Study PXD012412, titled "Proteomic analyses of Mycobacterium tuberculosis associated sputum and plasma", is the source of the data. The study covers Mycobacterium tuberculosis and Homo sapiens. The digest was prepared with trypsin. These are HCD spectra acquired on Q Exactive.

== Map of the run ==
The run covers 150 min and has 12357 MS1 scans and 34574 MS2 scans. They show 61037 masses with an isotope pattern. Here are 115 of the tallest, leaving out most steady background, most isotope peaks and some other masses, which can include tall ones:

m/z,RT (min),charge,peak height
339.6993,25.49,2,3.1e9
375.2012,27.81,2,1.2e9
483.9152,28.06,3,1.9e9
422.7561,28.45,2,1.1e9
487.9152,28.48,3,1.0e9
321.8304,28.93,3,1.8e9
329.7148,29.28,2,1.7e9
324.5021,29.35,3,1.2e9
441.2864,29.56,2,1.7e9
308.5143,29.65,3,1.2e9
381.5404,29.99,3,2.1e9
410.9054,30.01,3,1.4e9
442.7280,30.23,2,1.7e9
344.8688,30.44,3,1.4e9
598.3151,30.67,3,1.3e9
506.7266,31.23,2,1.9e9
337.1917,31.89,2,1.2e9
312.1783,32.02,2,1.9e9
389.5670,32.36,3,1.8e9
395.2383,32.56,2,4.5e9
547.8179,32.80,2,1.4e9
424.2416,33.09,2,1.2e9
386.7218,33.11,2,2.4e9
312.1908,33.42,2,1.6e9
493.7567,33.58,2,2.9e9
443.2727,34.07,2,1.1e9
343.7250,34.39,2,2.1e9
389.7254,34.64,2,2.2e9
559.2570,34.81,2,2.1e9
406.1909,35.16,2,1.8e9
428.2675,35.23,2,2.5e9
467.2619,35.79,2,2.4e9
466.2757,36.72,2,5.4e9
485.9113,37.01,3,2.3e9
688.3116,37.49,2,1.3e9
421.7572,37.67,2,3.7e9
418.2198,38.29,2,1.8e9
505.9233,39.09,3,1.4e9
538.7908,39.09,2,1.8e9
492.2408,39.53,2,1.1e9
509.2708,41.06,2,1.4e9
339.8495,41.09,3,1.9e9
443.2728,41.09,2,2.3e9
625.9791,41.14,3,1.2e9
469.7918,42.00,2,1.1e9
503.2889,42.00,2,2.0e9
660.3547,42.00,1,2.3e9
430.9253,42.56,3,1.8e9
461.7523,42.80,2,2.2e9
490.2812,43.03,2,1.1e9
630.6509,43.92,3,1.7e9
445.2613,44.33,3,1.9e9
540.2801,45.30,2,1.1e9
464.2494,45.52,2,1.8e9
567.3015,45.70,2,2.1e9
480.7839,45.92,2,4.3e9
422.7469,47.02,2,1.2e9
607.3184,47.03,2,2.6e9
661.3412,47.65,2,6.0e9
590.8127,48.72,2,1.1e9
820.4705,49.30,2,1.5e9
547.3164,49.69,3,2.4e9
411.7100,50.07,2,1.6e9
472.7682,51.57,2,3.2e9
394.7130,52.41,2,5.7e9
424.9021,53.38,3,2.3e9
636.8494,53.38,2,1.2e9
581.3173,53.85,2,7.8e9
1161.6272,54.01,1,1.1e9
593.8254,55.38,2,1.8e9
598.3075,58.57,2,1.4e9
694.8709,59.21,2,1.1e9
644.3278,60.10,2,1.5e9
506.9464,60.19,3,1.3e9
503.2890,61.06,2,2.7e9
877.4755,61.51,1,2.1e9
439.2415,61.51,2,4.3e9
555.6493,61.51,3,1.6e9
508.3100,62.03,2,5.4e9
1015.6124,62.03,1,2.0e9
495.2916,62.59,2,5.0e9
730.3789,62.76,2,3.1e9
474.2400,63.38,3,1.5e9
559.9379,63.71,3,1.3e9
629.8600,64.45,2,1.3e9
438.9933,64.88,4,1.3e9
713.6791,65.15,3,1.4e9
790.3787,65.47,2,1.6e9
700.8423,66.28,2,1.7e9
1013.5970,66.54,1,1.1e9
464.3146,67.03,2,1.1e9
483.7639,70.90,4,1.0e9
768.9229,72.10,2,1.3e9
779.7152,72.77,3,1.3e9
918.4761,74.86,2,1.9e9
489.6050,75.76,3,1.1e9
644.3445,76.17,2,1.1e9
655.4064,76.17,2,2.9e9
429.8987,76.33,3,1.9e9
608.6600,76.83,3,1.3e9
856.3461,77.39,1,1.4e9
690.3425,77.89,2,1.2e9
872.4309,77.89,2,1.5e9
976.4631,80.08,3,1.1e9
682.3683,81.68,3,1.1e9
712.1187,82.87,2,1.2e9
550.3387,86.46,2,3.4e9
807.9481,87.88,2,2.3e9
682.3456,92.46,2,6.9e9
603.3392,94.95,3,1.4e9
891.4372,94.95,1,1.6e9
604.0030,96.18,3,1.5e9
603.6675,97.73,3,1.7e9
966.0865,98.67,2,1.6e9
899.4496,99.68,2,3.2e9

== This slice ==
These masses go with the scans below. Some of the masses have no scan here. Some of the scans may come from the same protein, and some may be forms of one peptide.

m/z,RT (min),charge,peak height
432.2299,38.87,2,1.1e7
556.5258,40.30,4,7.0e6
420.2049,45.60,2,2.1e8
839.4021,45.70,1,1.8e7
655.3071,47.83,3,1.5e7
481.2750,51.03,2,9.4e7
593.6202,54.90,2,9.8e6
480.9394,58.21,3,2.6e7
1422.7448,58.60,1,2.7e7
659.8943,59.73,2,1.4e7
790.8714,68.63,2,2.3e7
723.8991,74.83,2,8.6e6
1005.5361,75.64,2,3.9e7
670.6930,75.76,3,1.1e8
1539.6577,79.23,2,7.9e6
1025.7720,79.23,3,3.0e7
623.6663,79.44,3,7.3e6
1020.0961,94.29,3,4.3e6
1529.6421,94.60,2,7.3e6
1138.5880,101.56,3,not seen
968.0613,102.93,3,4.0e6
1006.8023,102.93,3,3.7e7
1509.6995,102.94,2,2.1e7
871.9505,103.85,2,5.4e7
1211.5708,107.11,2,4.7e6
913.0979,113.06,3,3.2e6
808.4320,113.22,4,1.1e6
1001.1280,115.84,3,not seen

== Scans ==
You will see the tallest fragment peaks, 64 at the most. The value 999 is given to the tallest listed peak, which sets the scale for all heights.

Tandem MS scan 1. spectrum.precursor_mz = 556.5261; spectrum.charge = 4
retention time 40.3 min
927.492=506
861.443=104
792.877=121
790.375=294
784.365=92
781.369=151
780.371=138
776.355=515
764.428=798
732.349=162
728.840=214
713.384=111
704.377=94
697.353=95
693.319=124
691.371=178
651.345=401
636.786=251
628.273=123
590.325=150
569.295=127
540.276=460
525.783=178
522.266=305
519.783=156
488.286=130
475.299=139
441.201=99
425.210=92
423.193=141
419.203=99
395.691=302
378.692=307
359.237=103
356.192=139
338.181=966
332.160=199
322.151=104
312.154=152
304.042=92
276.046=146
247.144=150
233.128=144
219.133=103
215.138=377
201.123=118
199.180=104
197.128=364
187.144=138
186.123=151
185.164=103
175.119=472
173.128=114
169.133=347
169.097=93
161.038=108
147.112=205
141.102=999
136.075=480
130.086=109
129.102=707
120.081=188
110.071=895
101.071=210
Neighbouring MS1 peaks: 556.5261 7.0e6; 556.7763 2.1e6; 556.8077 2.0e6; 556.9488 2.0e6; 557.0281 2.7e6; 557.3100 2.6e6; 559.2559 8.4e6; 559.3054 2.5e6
Ion assignments: y2 (219.133), y3 (356.192), y5 (540.276), b5 (569.295), b6 (732.349), b10^2 (636.786), b11^2 (693.319), b12^2 (728.840), b13^2 (792.877), y2-H2O (201.123), y3-H2O (338.181), y4-H2O (425.210), y5-H2O (522.266), b10-NH3^2 (628.273), b13-NH3^2 (784.365), int PVD (312.154), int PSH (322.151), imm Q (101.071), imm H (110.071), imm Y (136.075)
Best hit: KPVDEYKDC[Carbamidomethyl]HLAQVPSHTV
Reliability: high
Competing matches: none

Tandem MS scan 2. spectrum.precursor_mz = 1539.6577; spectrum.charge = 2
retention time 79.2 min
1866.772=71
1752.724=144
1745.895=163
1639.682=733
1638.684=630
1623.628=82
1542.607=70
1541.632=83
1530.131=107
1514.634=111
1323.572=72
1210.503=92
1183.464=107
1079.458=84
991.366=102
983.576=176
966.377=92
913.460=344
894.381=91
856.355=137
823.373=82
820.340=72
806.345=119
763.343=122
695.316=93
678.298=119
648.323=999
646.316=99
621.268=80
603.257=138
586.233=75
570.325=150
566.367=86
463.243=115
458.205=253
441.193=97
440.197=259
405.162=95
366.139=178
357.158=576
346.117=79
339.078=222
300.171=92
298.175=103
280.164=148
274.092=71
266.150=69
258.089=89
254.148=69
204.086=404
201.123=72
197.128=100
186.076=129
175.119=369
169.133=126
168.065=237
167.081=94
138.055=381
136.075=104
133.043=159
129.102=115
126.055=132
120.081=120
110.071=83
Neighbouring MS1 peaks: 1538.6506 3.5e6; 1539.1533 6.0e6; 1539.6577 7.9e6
Ion assignments: y1 (175.119), y3 (463.243), y5 (648.323), y6 (763.343), y7 (894.381), y9 (1183.464), y12 (1541.632), y13 (1638.684), y14 (1752.724), b2 (258.089), b3 (357.158), b4 (458.205), b5 (621.268), b6 (678.298), b7 (806.345), b8 (966.377), b9 (1079.458), b10 (1210.503), b11 (1323.572), b4-H2O (440.197), b5-H2O (603.257), a1 (133.043), int PV-CO (169.133), int PV (197.128), int VT (201.123), int PVT-H2O (280.164), int PVT (298.175), int GQC[Carbamidomethyl] (346.117), int C[Carbamidomethyl]LM (405.162), int PVTYGQ (646.316), imm F (120.081), imm Y (136.075), y13 isotope (1639.682)
Best hit: C[Carbamidomethyl]PVTYGQC[Carbamidomethyl]LMLNPPNFC[Carbamidomethyl]EMDGQC[Carbamidomethyl]KR at M+3
Reliability: high
Competing matches: none

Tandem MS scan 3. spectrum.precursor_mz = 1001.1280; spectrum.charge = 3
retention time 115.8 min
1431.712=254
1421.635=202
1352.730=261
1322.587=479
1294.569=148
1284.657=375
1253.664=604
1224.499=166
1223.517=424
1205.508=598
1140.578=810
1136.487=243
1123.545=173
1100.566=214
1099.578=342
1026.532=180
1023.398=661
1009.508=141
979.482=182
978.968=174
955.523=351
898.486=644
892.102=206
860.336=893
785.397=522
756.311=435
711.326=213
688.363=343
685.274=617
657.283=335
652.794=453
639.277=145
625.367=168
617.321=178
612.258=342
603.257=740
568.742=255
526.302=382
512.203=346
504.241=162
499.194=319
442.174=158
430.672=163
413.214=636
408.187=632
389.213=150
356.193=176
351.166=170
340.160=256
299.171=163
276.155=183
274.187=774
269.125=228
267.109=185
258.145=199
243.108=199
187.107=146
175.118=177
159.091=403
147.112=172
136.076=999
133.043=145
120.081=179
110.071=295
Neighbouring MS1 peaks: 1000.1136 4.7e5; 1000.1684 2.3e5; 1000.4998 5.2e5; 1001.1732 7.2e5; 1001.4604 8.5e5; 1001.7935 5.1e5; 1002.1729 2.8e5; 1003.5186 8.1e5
Ion assignments: y1 (175.118), y2 (274.187), y3 (389.213), y4 (504.241), y5 (617.321), y6 (688.363), y8 (898.486), y9 (955.523), y11 (1099.578), y13 (1284.657), y14 (1431.712), y19^2 (978.968), y22^2 (1123.545), b4 (442.174), b5 (499.194), b6 (685.274), b7 (756.311), a6 (657.283), int GNA (243.108), int PGN (269.125), int APGN (340.160), imm F (120.081), imm C(cam) (133.043), imm W (159.091)
Best hit: [Gln->pyro-Glu]-QLGC[Carbamidomethyl]GWAMSAPGNAWFGQGSGPIALDDVR
Reliability: high
Competing matches: none

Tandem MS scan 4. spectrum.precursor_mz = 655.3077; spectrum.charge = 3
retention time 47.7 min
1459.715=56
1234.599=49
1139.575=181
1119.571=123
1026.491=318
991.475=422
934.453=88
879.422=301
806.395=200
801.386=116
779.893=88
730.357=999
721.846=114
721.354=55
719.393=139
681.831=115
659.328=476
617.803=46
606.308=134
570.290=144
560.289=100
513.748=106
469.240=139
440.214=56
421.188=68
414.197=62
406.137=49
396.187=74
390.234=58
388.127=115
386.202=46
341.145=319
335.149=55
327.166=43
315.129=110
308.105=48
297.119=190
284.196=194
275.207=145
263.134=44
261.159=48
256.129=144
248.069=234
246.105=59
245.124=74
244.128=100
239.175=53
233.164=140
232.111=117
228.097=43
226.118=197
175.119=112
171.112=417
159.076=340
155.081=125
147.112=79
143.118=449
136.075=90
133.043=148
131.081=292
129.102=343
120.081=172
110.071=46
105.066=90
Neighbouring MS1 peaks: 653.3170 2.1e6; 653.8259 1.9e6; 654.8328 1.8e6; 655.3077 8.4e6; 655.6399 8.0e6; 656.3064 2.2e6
Ion assignments: y1 (175.119), y2 (335.149), y5 (659.328), y6 (806.395), y7 (934.453), y8 (991.475), y9 (1119.571), y9^2 (560.289), y10 (1234.599), y10^2 (617.803), y12^2 (681.831), y13 (1459.715), y13^2 (730.357), y14^2 (779.893), b2 (159.076), b3 (246.105), b4 (406.137), y13-H2O^2 (721.354), y13-NH3^2 (721.846), b3-H2O (228.097), b4-H2O (388.127), a2 (131.081), int PG (155.081), int PGA (226.118), int DK (244.128), int SC[Carbamidomethyl] (248.069), int PGAD (341.145), int PGADK (469.240), imm F (120.081), imm C(cam) (133.043)
Best hit: SASC[Carbamidomethyl]VPGADKGQFPNLC[Carbamidomethyl]R
Reliability: high
Competing matches: none

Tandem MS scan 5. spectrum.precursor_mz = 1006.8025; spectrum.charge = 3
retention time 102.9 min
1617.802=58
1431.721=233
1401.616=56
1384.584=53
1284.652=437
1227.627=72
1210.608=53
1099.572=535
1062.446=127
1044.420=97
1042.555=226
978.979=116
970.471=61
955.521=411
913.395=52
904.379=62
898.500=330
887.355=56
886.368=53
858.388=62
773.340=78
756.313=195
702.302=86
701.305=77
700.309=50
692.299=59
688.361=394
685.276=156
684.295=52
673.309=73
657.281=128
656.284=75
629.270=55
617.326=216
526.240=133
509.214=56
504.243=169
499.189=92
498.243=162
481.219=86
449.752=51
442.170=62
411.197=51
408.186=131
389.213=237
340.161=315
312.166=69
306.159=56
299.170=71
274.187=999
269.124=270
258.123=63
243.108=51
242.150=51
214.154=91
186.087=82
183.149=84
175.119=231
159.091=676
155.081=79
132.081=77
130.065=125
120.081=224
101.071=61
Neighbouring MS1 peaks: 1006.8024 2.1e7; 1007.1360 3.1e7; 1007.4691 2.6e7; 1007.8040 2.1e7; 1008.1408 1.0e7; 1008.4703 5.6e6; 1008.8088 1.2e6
Relative to scan 3, the neutral mass is about 17.02 Da heavier. The peaks in common include scan 3's y5, y6, y8, y9, y11, y13, y14 and y19^2. Moved by the same mass: that scan's b6 to 702.302, b7 to 773.340.
Ion assignments: y1 (175.119), y2 (274.187), y3 (389.213), y4 (504.243), y5 (617.326), y6 (688.361), y8 (898.500), y8^2 (449.752), y9 (955.521), y10 (1042.555), y11 (1099.572), y12 (1227.627), y13 (1284.652), y14 (1431.721), y15 (1617.802), y19^2 (978.979), b2 (242.150), b3 (299.170), b6 (702.302), b7 (773.340), b8 (904.379), b10 (1062.446), y12-NH3 (1210.608), y19-NH3^2 (970.471), b4-NH3 (442.170), b6-H2O (684.295), b6-NH3 (685.276), b7-NH3 (756.313), b8-H2O (886.368), b8-NH3 (887.355), b14-NH3 (1384.584), a1 (101.071), a2 (214.154), int PG (155.081), int NA (186.087), int GNA (243.108), int WA (258.123), int PGN (269.124), int APGN (340.161), int PGNAW (526.240), int PGNAWF (673.309), imm F (120.081), imm W (159.091)
Best hit: QLGC[Carbamidomethyl]GWAMSAPGNAWFGQGSGPIALDDVR
Reliability: high
Competing matches: none

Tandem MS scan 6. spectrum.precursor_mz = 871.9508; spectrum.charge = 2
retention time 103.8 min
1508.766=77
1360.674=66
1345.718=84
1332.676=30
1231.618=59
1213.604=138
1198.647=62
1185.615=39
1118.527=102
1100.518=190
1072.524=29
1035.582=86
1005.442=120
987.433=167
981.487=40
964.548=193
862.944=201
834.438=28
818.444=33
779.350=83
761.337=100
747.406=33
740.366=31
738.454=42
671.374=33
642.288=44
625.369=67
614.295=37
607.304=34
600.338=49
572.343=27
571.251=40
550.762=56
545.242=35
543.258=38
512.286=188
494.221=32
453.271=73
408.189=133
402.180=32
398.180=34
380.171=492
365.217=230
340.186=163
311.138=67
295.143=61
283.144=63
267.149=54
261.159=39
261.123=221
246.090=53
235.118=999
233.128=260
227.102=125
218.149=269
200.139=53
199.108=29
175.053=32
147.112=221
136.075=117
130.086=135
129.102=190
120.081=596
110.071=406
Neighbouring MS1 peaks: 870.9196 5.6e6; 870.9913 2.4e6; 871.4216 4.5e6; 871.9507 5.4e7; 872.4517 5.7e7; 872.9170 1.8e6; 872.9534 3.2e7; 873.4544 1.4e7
Ion assignments: y1 (147.112), y2 (218.149), y3 (365.217), y4 (512.286), y5 (625.369), y6 (738.454), y8 (964.548), y9 (1035.582), y10 (1198.647), y11 (1345.718), y12 (1508.766), b2 (235.118), b3 (398.180), b6 (779.350), b8 (1005.442), b9 (1118.527), b10 (1231.618), y1-H2O (129.102), y1-NH3 (130.086), y2-H2O (200.139), b3-H2O (380.171), b6-H2O (761.337), b8-H2O (987.433), b8-H2O^2 (494.221), b9-H2O (1100.518), b9-H2O^2 (550.762), b10-H2O (1213.604), b10-H2O^2 (607.304), b11-H2O (1360.674), p-H2O^2 (862.944), int PE-CO (199.108), int PE (227.102), int PY-CO (233.128), int PY (261.123), int LF (261.159), int FF-CO (267.149), int YF-CO (283.144), int FF (295.143), int YF (311.138), int PEL (340.186), int PYF (408.189), int PELL (453.271), int YFYA (545.242), int PYFY (571.251), int PELLF (600.338), int PYFYA (642.288), int PELLFF (747.406), imm H (110.071), imm F (120.081), imm Y (136.075)
Best hit: HPYFYAPELLFFAK
Reliability: high
Competing matches: none

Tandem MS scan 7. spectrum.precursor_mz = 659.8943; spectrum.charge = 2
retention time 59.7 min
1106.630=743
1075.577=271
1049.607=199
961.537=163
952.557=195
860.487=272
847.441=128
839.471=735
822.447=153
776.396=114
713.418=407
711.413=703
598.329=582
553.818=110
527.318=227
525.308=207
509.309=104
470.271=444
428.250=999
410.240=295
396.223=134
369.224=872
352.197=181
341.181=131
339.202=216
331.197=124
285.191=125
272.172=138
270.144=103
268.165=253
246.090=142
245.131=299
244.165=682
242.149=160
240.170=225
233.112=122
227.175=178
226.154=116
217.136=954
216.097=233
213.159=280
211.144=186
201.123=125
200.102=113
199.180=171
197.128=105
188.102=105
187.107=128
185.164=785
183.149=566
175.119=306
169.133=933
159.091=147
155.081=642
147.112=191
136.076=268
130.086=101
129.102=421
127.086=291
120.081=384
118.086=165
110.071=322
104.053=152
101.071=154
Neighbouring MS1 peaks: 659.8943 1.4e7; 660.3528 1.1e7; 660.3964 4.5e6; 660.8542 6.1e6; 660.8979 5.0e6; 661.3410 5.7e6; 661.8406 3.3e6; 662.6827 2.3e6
Ion assignments: y1 (175.119), y2 (272.172), y3 (369.224), y4 (470.271), y5 (598.329), y6 (711.413), y7 (839.471), y8 (952.557), y9 (1049.607), y9^2 (525.308), y10 (1106.630), y10^2 (553.818), b2 (213.159), y3-NH3 (352.197), y7-NH3 (822.447), a2 (185.164), int LGP (268.165), int PIQ (339.202), int GPIQ (396.223), imm Q (101.071)
Best hit: VLGPIQLQTPPR
Reliability: high
Competing matches: none

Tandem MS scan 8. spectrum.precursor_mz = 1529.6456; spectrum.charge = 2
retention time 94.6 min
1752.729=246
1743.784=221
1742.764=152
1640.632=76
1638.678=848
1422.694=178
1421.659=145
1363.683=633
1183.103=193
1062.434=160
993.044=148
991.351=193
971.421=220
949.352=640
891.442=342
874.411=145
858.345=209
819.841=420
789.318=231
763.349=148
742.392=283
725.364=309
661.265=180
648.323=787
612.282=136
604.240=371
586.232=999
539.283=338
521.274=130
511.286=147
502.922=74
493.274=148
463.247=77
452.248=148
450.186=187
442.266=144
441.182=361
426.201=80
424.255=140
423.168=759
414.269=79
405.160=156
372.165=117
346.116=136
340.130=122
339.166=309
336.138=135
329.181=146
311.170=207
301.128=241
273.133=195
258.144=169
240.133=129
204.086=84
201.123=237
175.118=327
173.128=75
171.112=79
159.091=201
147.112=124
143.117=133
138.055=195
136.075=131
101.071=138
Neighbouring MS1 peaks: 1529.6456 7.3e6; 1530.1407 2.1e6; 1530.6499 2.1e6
Ion assignments: y1 (175.118), y3 (463.247), y5 (648.323), y6 (763.349), y13 (1638.678), y13^2 (819.841), y14 (1752.729), b3 (340.130), b4 (441.182), b5 (604.240), b6 (661.265), b7 (789.318), b8 (949.352), b9 (1062.434), b4-H2O (423.168), b5-H2O (586.232), int VT-CO (173.128), int VT (201.123), int GQC[Carbamidomethyl] (346.116), int C[Carbamidomethyl]LM (405.160), imm Q (101.071), imm Y (136.075)
Best hit: C[Pyro-carbamidomethyl]PVTYGQC[Carbamidomethyl]LMLNPPNFC[Carbamidomethyl]EMDGQC[Carbamidomethyl]KR
Reliability: medium
Competing matches: none

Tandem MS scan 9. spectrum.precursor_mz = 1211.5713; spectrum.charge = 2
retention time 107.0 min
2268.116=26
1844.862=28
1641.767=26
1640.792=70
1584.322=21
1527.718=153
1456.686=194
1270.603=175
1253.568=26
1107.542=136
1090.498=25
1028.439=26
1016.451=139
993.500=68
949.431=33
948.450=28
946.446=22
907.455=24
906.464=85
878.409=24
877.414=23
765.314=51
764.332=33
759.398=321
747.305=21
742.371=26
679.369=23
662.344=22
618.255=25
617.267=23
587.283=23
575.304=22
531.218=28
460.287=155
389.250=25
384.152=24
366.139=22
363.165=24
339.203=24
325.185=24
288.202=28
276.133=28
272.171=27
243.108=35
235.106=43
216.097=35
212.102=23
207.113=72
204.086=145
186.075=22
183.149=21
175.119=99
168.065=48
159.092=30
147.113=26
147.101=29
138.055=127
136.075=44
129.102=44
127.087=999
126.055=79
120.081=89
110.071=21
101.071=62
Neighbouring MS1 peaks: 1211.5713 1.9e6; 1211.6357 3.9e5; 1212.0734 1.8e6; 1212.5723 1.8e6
Ion assignments: y1 (175.119), y2 (288.202), y3 (389.250), y4 (460.287), y6 (662.344), y7 (759.398), y8 (906.464), y9 (993.500), y10 (1107.542), y11 (1270.603), y12 (1456.686), y13 (1527.718), y14 (1640.792), b2 (235.106), b3 (363.165), y7-NH3 (742.371), y11-NH3 (1253.568), b6-H2O (617.267), b6-NH3 (618.255), b7-H2O (764.332), b7-NH3 (765.314), b8-H2O (877.414), b8-NH3 (878.409), b9-H2O (948.450), b9-NH3 (949.431), a2 (207.113), int NT (216.097), int QN (243.108), int FQ (276.133), imm Q (101.071), imm F (120.081), imm Y (136.075), imm W (159.092)
Best hit: SFQNTGFLAWYNSFPSDATLR
Reliability: high
Competing matches: none

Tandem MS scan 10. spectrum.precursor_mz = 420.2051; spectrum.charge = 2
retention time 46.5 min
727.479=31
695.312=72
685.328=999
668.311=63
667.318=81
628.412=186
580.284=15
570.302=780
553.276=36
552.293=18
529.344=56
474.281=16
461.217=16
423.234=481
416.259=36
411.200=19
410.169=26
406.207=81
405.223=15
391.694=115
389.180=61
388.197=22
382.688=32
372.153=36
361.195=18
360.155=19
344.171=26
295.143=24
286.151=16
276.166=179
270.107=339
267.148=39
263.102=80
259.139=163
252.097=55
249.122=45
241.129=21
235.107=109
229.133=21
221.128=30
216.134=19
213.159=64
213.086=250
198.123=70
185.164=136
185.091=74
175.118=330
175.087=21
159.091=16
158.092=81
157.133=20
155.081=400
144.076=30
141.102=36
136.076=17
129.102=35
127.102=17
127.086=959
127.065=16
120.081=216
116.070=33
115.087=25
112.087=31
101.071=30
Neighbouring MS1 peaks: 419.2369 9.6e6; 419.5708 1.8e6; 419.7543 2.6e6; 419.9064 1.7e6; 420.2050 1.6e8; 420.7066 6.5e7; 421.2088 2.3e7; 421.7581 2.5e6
Ion assignments: y1 (175.118), y2 (276.166), y3 (423.234), y4 (570.302), y5 (685.328), y6^2 (391.694), b2 (155.081), b3 (270.107), y1-NH3 (158.092), y2-NH3 (259.139), y3-H2O (405.223), y3-NH3 (406.207), y4-H2O (552.293), y4-NH3 (553.276), y5-H2O (667.318), y6-H2O^2 (382.688), b3-H2O (252.097), a2 (127.086), p-H2O^2 (411.200), int PD-CO (185.091), int PD (213.086), int FT-CO (221.128), int DF-CO (235.107), int FT (249.122), int DF (263.102), int FF-CO (267.148), int FF (295.143), int PDF (360.155), int DFF (410.169), imm R-NH3 (112.087), imm F (120.081)
Best hit: GPDFFTR
Reliability: high
Competing matches: none

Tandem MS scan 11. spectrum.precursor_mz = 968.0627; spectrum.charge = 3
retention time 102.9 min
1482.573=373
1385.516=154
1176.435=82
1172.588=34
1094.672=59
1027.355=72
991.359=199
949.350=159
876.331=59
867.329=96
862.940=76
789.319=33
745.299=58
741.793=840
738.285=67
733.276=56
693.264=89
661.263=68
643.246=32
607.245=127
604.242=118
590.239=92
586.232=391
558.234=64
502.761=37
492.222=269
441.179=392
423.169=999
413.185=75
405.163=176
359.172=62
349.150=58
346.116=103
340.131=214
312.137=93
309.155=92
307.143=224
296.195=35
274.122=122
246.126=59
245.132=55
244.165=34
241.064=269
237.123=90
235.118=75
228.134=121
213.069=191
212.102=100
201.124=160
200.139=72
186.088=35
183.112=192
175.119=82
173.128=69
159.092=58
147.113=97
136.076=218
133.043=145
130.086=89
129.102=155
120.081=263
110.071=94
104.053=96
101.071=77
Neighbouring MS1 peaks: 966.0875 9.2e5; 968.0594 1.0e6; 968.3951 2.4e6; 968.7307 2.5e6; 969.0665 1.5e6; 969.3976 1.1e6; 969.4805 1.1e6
Ion assignments: y1 (147.113), y2 (307.143), y4 (492.222), y5 (607.245), y6 (738.285), y7 (867.329), y8 (1027.355), y11 (1385.516), y11^2 (693.264), y12 (1482.573), y12^2 (741.793), b2 (241.064), b3 (340.131), b4 (441.179), b5 (604.242), b6 (661.263), b7 (789.319), b8 (949.350), y1-H2O (129.102), y1-NH3 (130.086), y12-NH3^2 (733.276), b4-H2O (423.169), b5-H2O (586.232), b6-H2O (643.246), b10-NH3 (1176.435), a2 (213.069), a3 (312.137), a4 (413.185), int VT-CO (173.128), int VT-H2O (183.112), int GQ (186.088), int LN-CO (200.139), int VT (201.124), int NP (212.102), int LN (228.134), int LM (245.132), int C[Carbamidomethyl]L-CO (246.126), int C[Carbamidomethyl]L (274.122), int NPP (309.155), int GQC[Carbamidomethyl] (346.116), int YGQ (349.150), int MLN (359.172), int C[Carbamidomethyl]LM (405.163), imm Q (101.071), imm M (104.053), imm F (120.081), imm C(cam) (133.043), imm Y (136.076)
Best hit: C[Pyro-carbamidomethyl]PVTYGQC[Carbamidomethyl]LMLNPPNFC[Carbamidomethyl]EMDGQC[Carbamidomethyl]K
Reliability: medium
Competing matches: none

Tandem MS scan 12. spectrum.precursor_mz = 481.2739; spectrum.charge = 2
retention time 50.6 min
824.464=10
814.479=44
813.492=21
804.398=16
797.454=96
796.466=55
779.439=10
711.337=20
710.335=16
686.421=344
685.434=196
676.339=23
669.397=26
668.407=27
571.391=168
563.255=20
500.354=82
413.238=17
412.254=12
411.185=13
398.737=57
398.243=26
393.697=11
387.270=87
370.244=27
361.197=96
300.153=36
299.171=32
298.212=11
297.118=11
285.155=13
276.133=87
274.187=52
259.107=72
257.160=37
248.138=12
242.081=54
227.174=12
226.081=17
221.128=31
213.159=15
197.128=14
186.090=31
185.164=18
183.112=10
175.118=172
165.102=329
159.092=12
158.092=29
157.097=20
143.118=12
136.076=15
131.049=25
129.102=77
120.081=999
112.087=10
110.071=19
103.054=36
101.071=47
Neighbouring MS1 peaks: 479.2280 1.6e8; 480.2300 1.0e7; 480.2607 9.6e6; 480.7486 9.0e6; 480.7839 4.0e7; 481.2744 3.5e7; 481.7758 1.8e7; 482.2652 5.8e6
Ion assignments: y1 (175.118), y2 (274.187), y3 (387.270), y4 (500.354), y5 (571.391), y6 (686.421), y7 (814.479), b2 (276.133), y1-NH3 (158.092), y2-NH3 (257.160), y3-NH3 (370.244), y6-NH3 (669.397), y7-NH3 (797.454), b2-NH3 (259.107), a2 (248.138), int LV-CO (185.164), int LV (213.159), int LL (227.174), int ALL (298.212), int N[Deamidated]AL (300.153), int N[Deamidated]ALL (413.238), imm Q (101.071), imm R-NH3 (112.087), imm F (120.081)
Best hit: FQN[Deamidated]ALLVR
Reliability: medium
Competing matches: FQN[Deamidated]ALIVR - very low
The sequence fits with Ile and with Leu.

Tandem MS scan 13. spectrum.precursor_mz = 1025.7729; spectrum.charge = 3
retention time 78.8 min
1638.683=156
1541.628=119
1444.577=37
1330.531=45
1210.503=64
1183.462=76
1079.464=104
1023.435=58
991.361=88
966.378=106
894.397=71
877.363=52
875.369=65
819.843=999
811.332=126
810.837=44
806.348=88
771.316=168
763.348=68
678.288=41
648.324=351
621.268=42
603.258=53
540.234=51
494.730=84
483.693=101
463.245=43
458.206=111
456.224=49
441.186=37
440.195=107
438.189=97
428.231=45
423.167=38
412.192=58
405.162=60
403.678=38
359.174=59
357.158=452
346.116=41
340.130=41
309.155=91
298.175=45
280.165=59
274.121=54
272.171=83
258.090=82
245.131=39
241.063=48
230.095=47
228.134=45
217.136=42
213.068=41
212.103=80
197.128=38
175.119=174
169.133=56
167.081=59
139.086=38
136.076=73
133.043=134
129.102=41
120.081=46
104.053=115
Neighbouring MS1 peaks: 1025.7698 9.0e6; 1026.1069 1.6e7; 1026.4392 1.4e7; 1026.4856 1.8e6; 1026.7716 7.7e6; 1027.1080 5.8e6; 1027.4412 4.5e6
Ion assignments: y1 (175.119), y3 (463.245), y5 (648.324), y6 (763.348), y7 (894.397), y8 (1023.435), y9 (1183.462), y10 (1330.531), y11 (1444.577), y12 (1541.628), y12^2 (771.316), y13 (1638.683), y13^2 (819.843), b2 (258.090), b3 (357.158), b4 (458.206), b5 (621.268), b6 (678.288), b7 (806.348), b8 (966.378), b9 (1079.464), b10 (1210.503), y7-NH3 (877.363), y13-H2O^2 (810.837), y13-NH3^2 (811.332), b4-H2O (440.195), b5-H2O (603.258), a1 (133.043), a2 (230.095), int PV-CO (169.133), int PV (197.128), int NP (212.103), int LM-CO (217.136), int LN (228.134), int LM (245.131), int C[Carbamidomethyl]L (274.121), int PVT-H2O (280.165), int PVT (298.175), int NPP (309.155), int GQC[Carbamidomethyl] (346.116), int MLN (359.174), int C[Carbamidomethyl]LM (405.162), int MLNP (456.224), imm M (104.053), imm F (120.081), imm Y (136.076)
Best hit: C[Carbamidomethyl]PVTYGQC[Carbamidomethyl]LMLNPPNFC[Carbamidomethyl]EMDGQC[Carbamidomethyl]KR
Reliability: high
Competing matches: none

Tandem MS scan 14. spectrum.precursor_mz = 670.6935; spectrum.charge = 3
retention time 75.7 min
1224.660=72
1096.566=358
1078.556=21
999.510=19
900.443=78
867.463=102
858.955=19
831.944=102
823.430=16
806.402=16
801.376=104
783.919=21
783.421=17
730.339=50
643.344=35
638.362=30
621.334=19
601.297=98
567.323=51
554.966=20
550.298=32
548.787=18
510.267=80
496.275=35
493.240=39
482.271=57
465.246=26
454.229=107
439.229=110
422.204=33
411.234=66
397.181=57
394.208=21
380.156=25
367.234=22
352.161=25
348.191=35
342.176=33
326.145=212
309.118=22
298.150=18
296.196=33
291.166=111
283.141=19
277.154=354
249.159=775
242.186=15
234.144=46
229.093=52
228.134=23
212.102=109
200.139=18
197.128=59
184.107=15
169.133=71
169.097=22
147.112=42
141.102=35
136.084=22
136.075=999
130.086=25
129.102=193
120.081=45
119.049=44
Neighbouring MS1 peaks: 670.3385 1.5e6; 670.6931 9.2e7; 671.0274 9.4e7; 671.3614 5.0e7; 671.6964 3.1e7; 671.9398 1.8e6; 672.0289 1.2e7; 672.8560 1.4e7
Ion assignments: y1 (147.112), y2 (234.144), y3 (291.166), y4 (454.229), y5 (601.297), y6 (730.339), y7 (801.376), y8 (900.443), y9 (999.510), y10 (1096.566), y10^2 (548.787), y11 (1224.660), y14^2 (783.421), y15^2 (831.944), y15^3 (554.966), y16^2 (867.463), b2 (277.154), b3 (348.191), y1-H2O (129.102), y1-NH3 (130.086), y10-H2O (1078.556), y15-NH3^2 (823.430), y16-NH3^2 (858.955), a2 (249.159), int AP-CO (141.102), int AP (169.097), int PV-CO (169.133), int PN-CO (184.107), int PV (197.128), int NL-CO (200.139), int PN (212.102), int NL (228.134), int NN (229.093), int LK (242.186), int APN (283.141), int PVV (296.196), int PNN (326.145), int NNL (342.176), int PVVA (367.234), int APNN (397.181), int PNNL (439.229), int PVVAE (496.275), int PNNLK (567.323), int PVVAEF (643.344), imm F (120.081), imm Y (136.075), y14^2 isotope (783.919)
Best hit: YLAPNNLKPVVAEFYGSK
Reliability: high
Competing matches: none

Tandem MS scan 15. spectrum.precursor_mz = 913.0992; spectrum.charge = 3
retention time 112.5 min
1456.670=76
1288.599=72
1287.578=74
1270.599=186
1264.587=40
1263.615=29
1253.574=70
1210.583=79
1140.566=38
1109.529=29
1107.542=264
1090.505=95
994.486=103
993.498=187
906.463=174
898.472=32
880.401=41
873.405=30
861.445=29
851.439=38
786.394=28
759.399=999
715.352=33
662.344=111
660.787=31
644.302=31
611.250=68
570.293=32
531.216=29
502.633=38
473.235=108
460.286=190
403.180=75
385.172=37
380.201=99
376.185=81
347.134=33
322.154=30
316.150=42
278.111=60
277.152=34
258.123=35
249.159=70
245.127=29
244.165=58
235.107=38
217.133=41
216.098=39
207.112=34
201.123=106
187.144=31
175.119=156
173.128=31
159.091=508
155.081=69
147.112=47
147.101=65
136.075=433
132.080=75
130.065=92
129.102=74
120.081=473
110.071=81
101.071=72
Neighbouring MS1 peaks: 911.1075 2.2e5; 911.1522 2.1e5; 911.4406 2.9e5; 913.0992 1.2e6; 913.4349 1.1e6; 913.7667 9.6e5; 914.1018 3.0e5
Against scan 9, the neutral mass is about 315.15 Da heavier. Recurring here: that scan's y4, y6, y7, y8, y9, y10, y11 and y12.
Ion assignments: y1 (175.119), y4 (460.286), y6 (662.344), y7 (759.399), y7^2 (380.201), y8 (906.463), y9 (993.498), y10 (1107.542), y11 (1270.599), y12 (1456.670), b3 (316.150), b4 (403.180), b11 (1210.583), y10-NH3 (1090.505), y11-NH3 (1253.574), b4-H2O (385.172), b12-NH3 (1264.587), int IS-CO (173.128), int IS (201.123), int SF-CO (207.112), int NT (216.098), int FP-CO (217.133), int SF (235.107), int FP (245.127), int AW (258.123), int YN (278.111), imm Q (101.071), imm F (120.081), imm Y (136.075), imm W (159.091)
Best hit: SDISFQNTGFLAWYNSFPSDATLR
Reliability: high
Competing matches: none

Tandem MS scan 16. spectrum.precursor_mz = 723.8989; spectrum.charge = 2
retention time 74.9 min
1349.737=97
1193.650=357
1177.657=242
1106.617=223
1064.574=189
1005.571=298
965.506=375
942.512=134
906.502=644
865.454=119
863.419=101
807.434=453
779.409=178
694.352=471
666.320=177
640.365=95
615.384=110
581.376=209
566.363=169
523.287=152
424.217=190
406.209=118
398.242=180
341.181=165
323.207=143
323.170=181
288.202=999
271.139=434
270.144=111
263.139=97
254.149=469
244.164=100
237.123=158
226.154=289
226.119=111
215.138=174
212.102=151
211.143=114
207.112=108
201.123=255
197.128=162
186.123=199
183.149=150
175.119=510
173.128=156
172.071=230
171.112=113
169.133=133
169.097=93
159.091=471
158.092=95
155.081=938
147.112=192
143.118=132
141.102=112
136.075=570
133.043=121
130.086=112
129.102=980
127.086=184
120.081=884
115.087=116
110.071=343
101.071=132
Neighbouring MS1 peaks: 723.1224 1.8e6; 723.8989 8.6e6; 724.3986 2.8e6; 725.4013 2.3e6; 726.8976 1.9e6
Ion assignments: y1 (175.119), y2 (288.202), y6 (694.352), y7 (807.434), y8 (906.502), y9 (1005.571), y10 (1106.617), y11 (1193.650), y13 (1349.737), b2 (155.081), b3 (254.149), b4 (341.181), b7 (640.365), y1-NH3 (158.092), b4-H2O (323.170), b5-H2O (424.217), b6-H2O (523.287), a2 (127.086), a3 (226.154), int LG-CO (143.118), int LG (171.112), int TV-CO (173.128), int TV (201.123), imm Y (136.075)
Best hit: PGVSTVVLGAYDLR
Reliability: high
Competing matches: none

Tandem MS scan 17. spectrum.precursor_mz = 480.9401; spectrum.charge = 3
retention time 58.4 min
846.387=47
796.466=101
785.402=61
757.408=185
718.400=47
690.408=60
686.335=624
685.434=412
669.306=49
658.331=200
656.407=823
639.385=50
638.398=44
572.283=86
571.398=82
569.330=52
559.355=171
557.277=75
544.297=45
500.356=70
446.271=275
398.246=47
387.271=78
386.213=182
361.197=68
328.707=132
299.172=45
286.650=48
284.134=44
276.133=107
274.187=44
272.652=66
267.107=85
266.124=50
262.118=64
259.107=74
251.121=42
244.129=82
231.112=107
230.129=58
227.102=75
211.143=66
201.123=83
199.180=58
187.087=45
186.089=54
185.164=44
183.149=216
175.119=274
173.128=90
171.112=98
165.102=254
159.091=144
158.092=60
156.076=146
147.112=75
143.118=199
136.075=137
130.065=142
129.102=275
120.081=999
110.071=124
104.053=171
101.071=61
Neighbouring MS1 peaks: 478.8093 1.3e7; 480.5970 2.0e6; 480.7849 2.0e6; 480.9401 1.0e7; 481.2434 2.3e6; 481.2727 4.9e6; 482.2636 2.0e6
Ion assignments: y1 (175.119), y4 (446.271), y5 (559.355), y6 (656.407), y6^2 (328.707), b3^2 (165.102), b4 (386.213), b5^2 (286.650), b6 (686.335), b7 (785.402), y1-NH3 (158.092), y6-H2O (638.398), y6-NH3 (639.385), b6-NH3 (669.306), a7 (757.408), imm W (159.091)
Best hit: RTAGWNVPIGTLR
Reliability: high
Competing matches: none

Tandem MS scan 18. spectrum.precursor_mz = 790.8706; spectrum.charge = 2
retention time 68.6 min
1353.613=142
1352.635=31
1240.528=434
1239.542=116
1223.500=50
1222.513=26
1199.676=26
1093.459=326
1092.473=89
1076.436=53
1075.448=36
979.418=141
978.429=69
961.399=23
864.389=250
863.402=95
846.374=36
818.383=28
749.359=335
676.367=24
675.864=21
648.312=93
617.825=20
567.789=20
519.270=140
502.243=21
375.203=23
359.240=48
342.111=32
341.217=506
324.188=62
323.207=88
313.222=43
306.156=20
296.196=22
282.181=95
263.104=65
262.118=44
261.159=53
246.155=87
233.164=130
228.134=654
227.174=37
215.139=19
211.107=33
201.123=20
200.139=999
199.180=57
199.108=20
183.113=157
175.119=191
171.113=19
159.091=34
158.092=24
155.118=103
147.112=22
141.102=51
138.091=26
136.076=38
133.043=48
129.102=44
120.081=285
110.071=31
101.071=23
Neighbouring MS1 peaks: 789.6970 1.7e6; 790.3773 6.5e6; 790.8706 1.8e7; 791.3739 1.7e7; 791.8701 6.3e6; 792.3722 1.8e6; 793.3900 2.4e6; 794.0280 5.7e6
Ion assignments: y1 (175.119), y2 (246.155), y3 (359.240), y4 (519.270), y5 (648.312), y6 (749.359), y7 (864.389), y8 (979.418), y9 (1093.459), y10 (1240.528), y11 (1353.613), b2 (228.134), b3 (341.217), b10 (1222.513), y1-NH3 (158.092), y4-NH3 (502.243), y7-H2O (846.374), y8-H2O (961.399), y9-H2O (1075.448), y9-NH3 (1076.436), y10-NH3 (1223.500), b2-NH3 (211.107), b3-H2O (323.207), b3-NH3 (324.188), a2 (200.139), a3 (313.222), int LL-CO (199.180), int LL (227.174), int LF-CO (233.164), int LF (261.159), int FN (262.118), int LFN (375.203), imm F (120.081), imm C(cam) (133.043)
Best hit: NLLFNDN[Deamidated]TEC[Carbamidomethyl]LAR
Reliability: fairly high
Competing matches: NLLFN[Deamidated]DNTEC[Carbamidomethyl]LAR - very low
Too few site-determining ions to place the modification firmly.

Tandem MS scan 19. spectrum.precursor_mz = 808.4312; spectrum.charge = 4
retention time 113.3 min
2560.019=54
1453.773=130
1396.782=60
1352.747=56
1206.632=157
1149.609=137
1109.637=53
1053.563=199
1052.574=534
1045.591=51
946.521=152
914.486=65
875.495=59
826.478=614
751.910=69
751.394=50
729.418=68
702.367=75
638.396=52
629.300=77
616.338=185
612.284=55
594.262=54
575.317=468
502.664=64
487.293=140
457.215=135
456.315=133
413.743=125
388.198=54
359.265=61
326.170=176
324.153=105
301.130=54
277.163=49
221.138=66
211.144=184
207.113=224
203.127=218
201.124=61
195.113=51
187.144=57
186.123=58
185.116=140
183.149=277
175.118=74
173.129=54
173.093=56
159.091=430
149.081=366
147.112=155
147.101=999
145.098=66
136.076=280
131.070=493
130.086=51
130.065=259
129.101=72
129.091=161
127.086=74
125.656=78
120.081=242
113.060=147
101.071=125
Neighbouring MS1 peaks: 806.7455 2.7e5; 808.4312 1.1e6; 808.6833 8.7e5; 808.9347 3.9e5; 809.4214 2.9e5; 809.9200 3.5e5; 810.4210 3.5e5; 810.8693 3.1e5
Ion assignments: y1 (175.118), y5 (487.293), y6 (616.338), y7 (729.418), y8 (826.478), y8^2 (413.743), y10 (1052.574), y11 (1149.609), y11^2 (575.317), y12 (1206.632), b2 (173.093), b6 (629.300), b6-NH3 (612.284), a2 (145.098), int PPE (324.153), int GWNV (457.215), int PIGTLR (638.396), imm F (120.081), imm W (159.091)
Best hit: TAGWNVPIGTLRPFLNWTGPPEPIEAAVAR
Reliability: fairly high
Competing matches: none

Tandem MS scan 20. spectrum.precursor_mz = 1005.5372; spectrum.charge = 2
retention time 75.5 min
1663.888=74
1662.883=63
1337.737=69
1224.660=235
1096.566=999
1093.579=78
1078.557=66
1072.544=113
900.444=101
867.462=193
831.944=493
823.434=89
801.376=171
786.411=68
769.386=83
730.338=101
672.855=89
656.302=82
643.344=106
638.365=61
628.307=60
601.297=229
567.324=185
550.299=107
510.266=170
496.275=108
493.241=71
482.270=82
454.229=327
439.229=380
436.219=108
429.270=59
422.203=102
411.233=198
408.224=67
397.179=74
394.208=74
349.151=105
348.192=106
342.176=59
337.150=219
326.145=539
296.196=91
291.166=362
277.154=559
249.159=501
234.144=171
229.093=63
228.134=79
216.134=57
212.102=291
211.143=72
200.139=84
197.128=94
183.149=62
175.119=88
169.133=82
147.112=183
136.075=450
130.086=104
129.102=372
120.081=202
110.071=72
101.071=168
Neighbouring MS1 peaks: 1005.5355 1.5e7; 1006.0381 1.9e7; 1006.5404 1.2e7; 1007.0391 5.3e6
The same neutral mass as scan 14, in a different charge state and at about the same time. The peaks in common include scan 14's y5, y6, y7, y8, y10, y11, y15^2 and y16^2.
Ion assignments: y1 (147.112), y2 (234.144), y3 (291.166), y4 (454.229), y5 (601.297), y6 (730.338), y7 (801.376), y8 (900.444), y10 (1096.566), y11 (1224.660), y12 (1337.737), y15 (1662.883), y15^2 (831.944), y16^2 (867.462), b2 (277.154), b3 (348.192), b7 (786.411), y1-H2O (129.102), y1-NH3 (130.086), y2-H2O (216.134), y4-H2O (436.219), y10-H2O (1078.557), y15-NH3^2 (823.434), b6-NH3 (656.302), b7-NH3 (769.386), a2 (249.159), int PV-CO (169.133), int PV (197.128), int NL-CO (200.139), int PN (212.102), int NL (228.134), int NN (229.093), int PVV (296.196), int PNN (326.145), int NNL (342.176), int APNN (397.179), int PNNL (439.229), int PVVAE (496.275), int PNNLK (567.324), int PVVAEF (643.344), imm F (120.081), imm Y (136.075), y15 isotope (1663.888)
Best hit: YLAPNNLKPVVAEFYGSK
Reliability: high
Competing matches: none

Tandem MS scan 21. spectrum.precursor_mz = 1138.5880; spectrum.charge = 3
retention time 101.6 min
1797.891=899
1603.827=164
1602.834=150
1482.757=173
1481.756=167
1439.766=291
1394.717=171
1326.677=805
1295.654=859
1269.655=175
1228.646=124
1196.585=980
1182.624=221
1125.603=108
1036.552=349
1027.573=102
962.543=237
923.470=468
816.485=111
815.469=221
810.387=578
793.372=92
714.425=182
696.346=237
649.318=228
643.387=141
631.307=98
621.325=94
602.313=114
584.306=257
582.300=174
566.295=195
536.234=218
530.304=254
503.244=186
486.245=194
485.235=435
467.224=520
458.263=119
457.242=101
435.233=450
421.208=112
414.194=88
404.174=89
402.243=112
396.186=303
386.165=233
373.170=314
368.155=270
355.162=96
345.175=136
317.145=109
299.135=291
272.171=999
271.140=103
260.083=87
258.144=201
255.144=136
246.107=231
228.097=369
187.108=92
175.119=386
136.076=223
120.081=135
Ion assignments: no assignments
Best hit: no reliable match

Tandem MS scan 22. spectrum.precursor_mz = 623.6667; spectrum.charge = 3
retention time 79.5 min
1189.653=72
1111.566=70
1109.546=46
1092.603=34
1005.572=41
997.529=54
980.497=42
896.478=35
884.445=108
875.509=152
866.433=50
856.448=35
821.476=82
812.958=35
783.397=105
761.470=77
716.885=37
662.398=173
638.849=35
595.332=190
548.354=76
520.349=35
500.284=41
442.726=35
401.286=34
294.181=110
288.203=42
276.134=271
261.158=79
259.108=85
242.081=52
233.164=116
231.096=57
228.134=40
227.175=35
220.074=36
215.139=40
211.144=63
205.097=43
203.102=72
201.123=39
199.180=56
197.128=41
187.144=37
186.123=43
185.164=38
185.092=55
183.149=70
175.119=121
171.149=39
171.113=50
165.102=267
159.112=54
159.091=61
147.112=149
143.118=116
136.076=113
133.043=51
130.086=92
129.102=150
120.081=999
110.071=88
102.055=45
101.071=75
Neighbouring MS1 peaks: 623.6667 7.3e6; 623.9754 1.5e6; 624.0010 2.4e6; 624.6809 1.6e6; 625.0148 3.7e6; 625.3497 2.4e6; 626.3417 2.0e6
Ion assignments: y1 (147.112), y2 (294.181), y4 (520.349), y8 (1005.572), y9 (1092.603), y10 (1189.653), y10^2 (595.332), y11^2 (638.849), b2 (276.134), y1-H2O (129.102), y1-NH3 (130.086), b2-NH3 (259.108), imm Q (101.071), imm F (120.081)
Best hit: FQLFGSPSGQK[Carbamidomethyl]DLLFK
Reliability: low
Competing matches: FQLFGSPSGQKD[Carbamidomethyl]LLFK - very low
Too few site-determining ions to place the modification firmly.

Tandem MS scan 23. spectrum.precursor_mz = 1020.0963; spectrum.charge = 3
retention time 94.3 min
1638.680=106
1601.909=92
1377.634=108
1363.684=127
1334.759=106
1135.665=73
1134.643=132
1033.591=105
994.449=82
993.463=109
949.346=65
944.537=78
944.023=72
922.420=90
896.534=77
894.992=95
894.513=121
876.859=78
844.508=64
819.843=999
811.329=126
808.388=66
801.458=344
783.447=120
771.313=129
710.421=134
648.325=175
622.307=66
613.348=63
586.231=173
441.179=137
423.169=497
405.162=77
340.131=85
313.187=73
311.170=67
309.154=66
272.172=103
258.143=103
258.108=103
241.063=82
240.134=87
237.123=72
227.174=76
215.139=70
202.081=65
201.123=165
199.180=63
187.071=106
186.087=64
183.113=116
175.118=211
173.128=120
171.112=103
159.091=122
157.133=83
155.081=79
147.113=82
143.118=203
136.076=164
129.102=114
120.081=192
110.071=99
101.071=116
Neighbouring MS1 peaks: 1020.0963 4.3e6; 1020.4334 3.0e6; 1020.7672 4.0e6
Ion assignments: y1 (175.118), y5 (648.325), y12^2 (771.313), y13 (1638.680), y13^2 (819.843), y14^2 (876.859), b2 (241.063), b3 (340.131), b4 (441.179), b8 (949.346), y13-NH3^2 (811.329), b4-H2O (423.169), b5-H2O (586.231), int NPP (309.154), int C[Carbamidomethyl]LM (405.162), imm Q (101.071), imm F (120.081), imm Y (136.076)
Best hit: C[Pyro-carbamidomethyl]PVTYGQC[Carbamidomethyl]LMLNPPNFC[Carbamidomethyl]EMDGQC[Carbamidomethyl]KR
Reliability: low
Competing matches: none

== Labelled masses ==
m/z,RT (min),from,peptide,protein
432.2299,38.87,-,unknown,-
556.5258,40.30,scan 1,KPVDEYKDC[Carbamidomethyl]HLAQVPSHTV,TF
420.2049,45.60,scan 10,GPDFFTR,AZU1
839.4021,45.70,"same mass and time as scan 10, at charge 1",GPDFFTR,AZU1
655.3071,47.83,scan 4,SASC[Carbamidomethyl]VPGADKGQFPNLC[Carbamidomethyl]R,LTF
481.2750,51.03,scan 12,FQN[Deamidated]ALLVR (I or L uncertain),ALB
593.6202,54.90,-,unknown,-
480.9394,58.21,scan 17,RTAGWNVPIGTLR,LTF
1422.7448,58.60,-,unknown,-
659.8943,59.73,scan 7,VLGPIQLQTPPR,DMBT1
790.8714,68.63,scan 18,NLLFNDN[Deamidated]TEC[Carbamidomethyl]LAR (site uncertain),LTF
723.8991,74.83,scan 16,PGVSTVVLGAYDLR,AZU1
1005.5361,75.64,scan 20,YLAPNNLKPVVAEFYGSK,TF
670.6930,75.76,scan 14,YLAPNNLKPVVAEFYGSK,TF
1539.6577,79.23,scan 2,C[Carbamidomethyl]PVTYGQC[Carbamidomethyl]LMLNPPNFC[Carbamidomethyl]EMDGQC[Carbamidomethyl]KR at M+3,SLPI
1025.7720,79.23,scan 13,C[Carbamidomethyl]PVTYGQC[Carbamidomethyl]LMLNPPNFC[Carbamidomethyl]EMDGQC[Carbamidomethyl]KR,SLPI
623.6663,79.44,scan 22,FQLFGSPSGQK[Carbamidomethyl]DLLFK (uncertain),"LTF, if the peptide is right"
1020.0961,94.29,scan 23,C[Pyro-carbamidomethyl]PVTYGQC[Carbamidomethyl]LMLNPPNFC[Carbamidomethyl]EMDGQC[Carbamidomethyl]KR (only a guess),"SLPI, if the peptide is right"
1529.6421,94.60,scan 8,C[Pyro-carbamidomethyl]PVTYGQC[Carbamidomethyl]LMLNPPNFC[Carbamidomethyl]EMDGQC[Carbamidomethyl]KR (uncertain),"SLPI, if the peptide is right"
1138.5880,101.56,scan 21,unknown,-
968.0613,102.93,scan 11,C[Pyro-carbamidomethyl]PVTYGQC[Carbamidomethyl]LMLNPPNFC[Carbamidomethyl]EMDGQC[Carbamidomethyl]K (uncertain),"SLPI, if the peptide is right"
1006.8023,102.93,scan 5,QLGC[Carbamidomethyl]GWAMSAPGNAWFGQGSGPIALDDVR,DMBT1
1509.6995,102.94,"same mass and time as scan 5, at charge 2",QLGC[Carbamidomethyl]GWAMSAPGNAWFGQGSGPIALDDVR,DMBT1
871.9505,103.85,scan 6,HPYFYAPELLFFAK,ALB
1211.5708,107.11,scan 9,SFQNTGFLAWYNSFPSDATLR,DMBT1
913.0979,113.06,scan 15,SDISFQNTGFLAWYNSFPSDATLR,DMBT1
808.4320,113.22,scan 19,TAGWNVPIGTLRPFLNWTGPPEPIEAAVAR,LTF
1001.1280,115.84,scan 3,[Gln->pyro-Glu]-QLGC[Carbamidomethyl]GWAMSAPGNAWFGQGSGPIALDDVR,DMBT1

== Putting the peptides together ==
- Scans 1, 14 and 20: 2 peptides of Serotransferrin (TF, P02787). These scans cover residues 90-107 and 252-270 of its 698 residues.
- Scans 3, 5, 7, 9 and 15: 4 peptides of Scavenger receptor cysteine-rich domain-containing protein DMBT1 (DMBT1, Q9UGM3). These scans cover residues 142-170, 1861-1884 and 2396-2407 of its 2413 residues.
- Scans 4, 17, 18 and 19: 4 peptides of Lactotransferrin (LTF, P02788). These scans cover residues 140-170, 173-190 and 659-671 of its 710 residues. Scan 22 may belong here too.
- Scans 6 and 12: 2 peptides of Albumin (ALB, P02768). These scans cover residues 170-183 and 427-434 of its 609 residues.
- Scans 10 and 16: 2 peptides of Azurocidin (AZU1, P20160). These scans cover residues 74-87 and 225-231 of its 251 residues.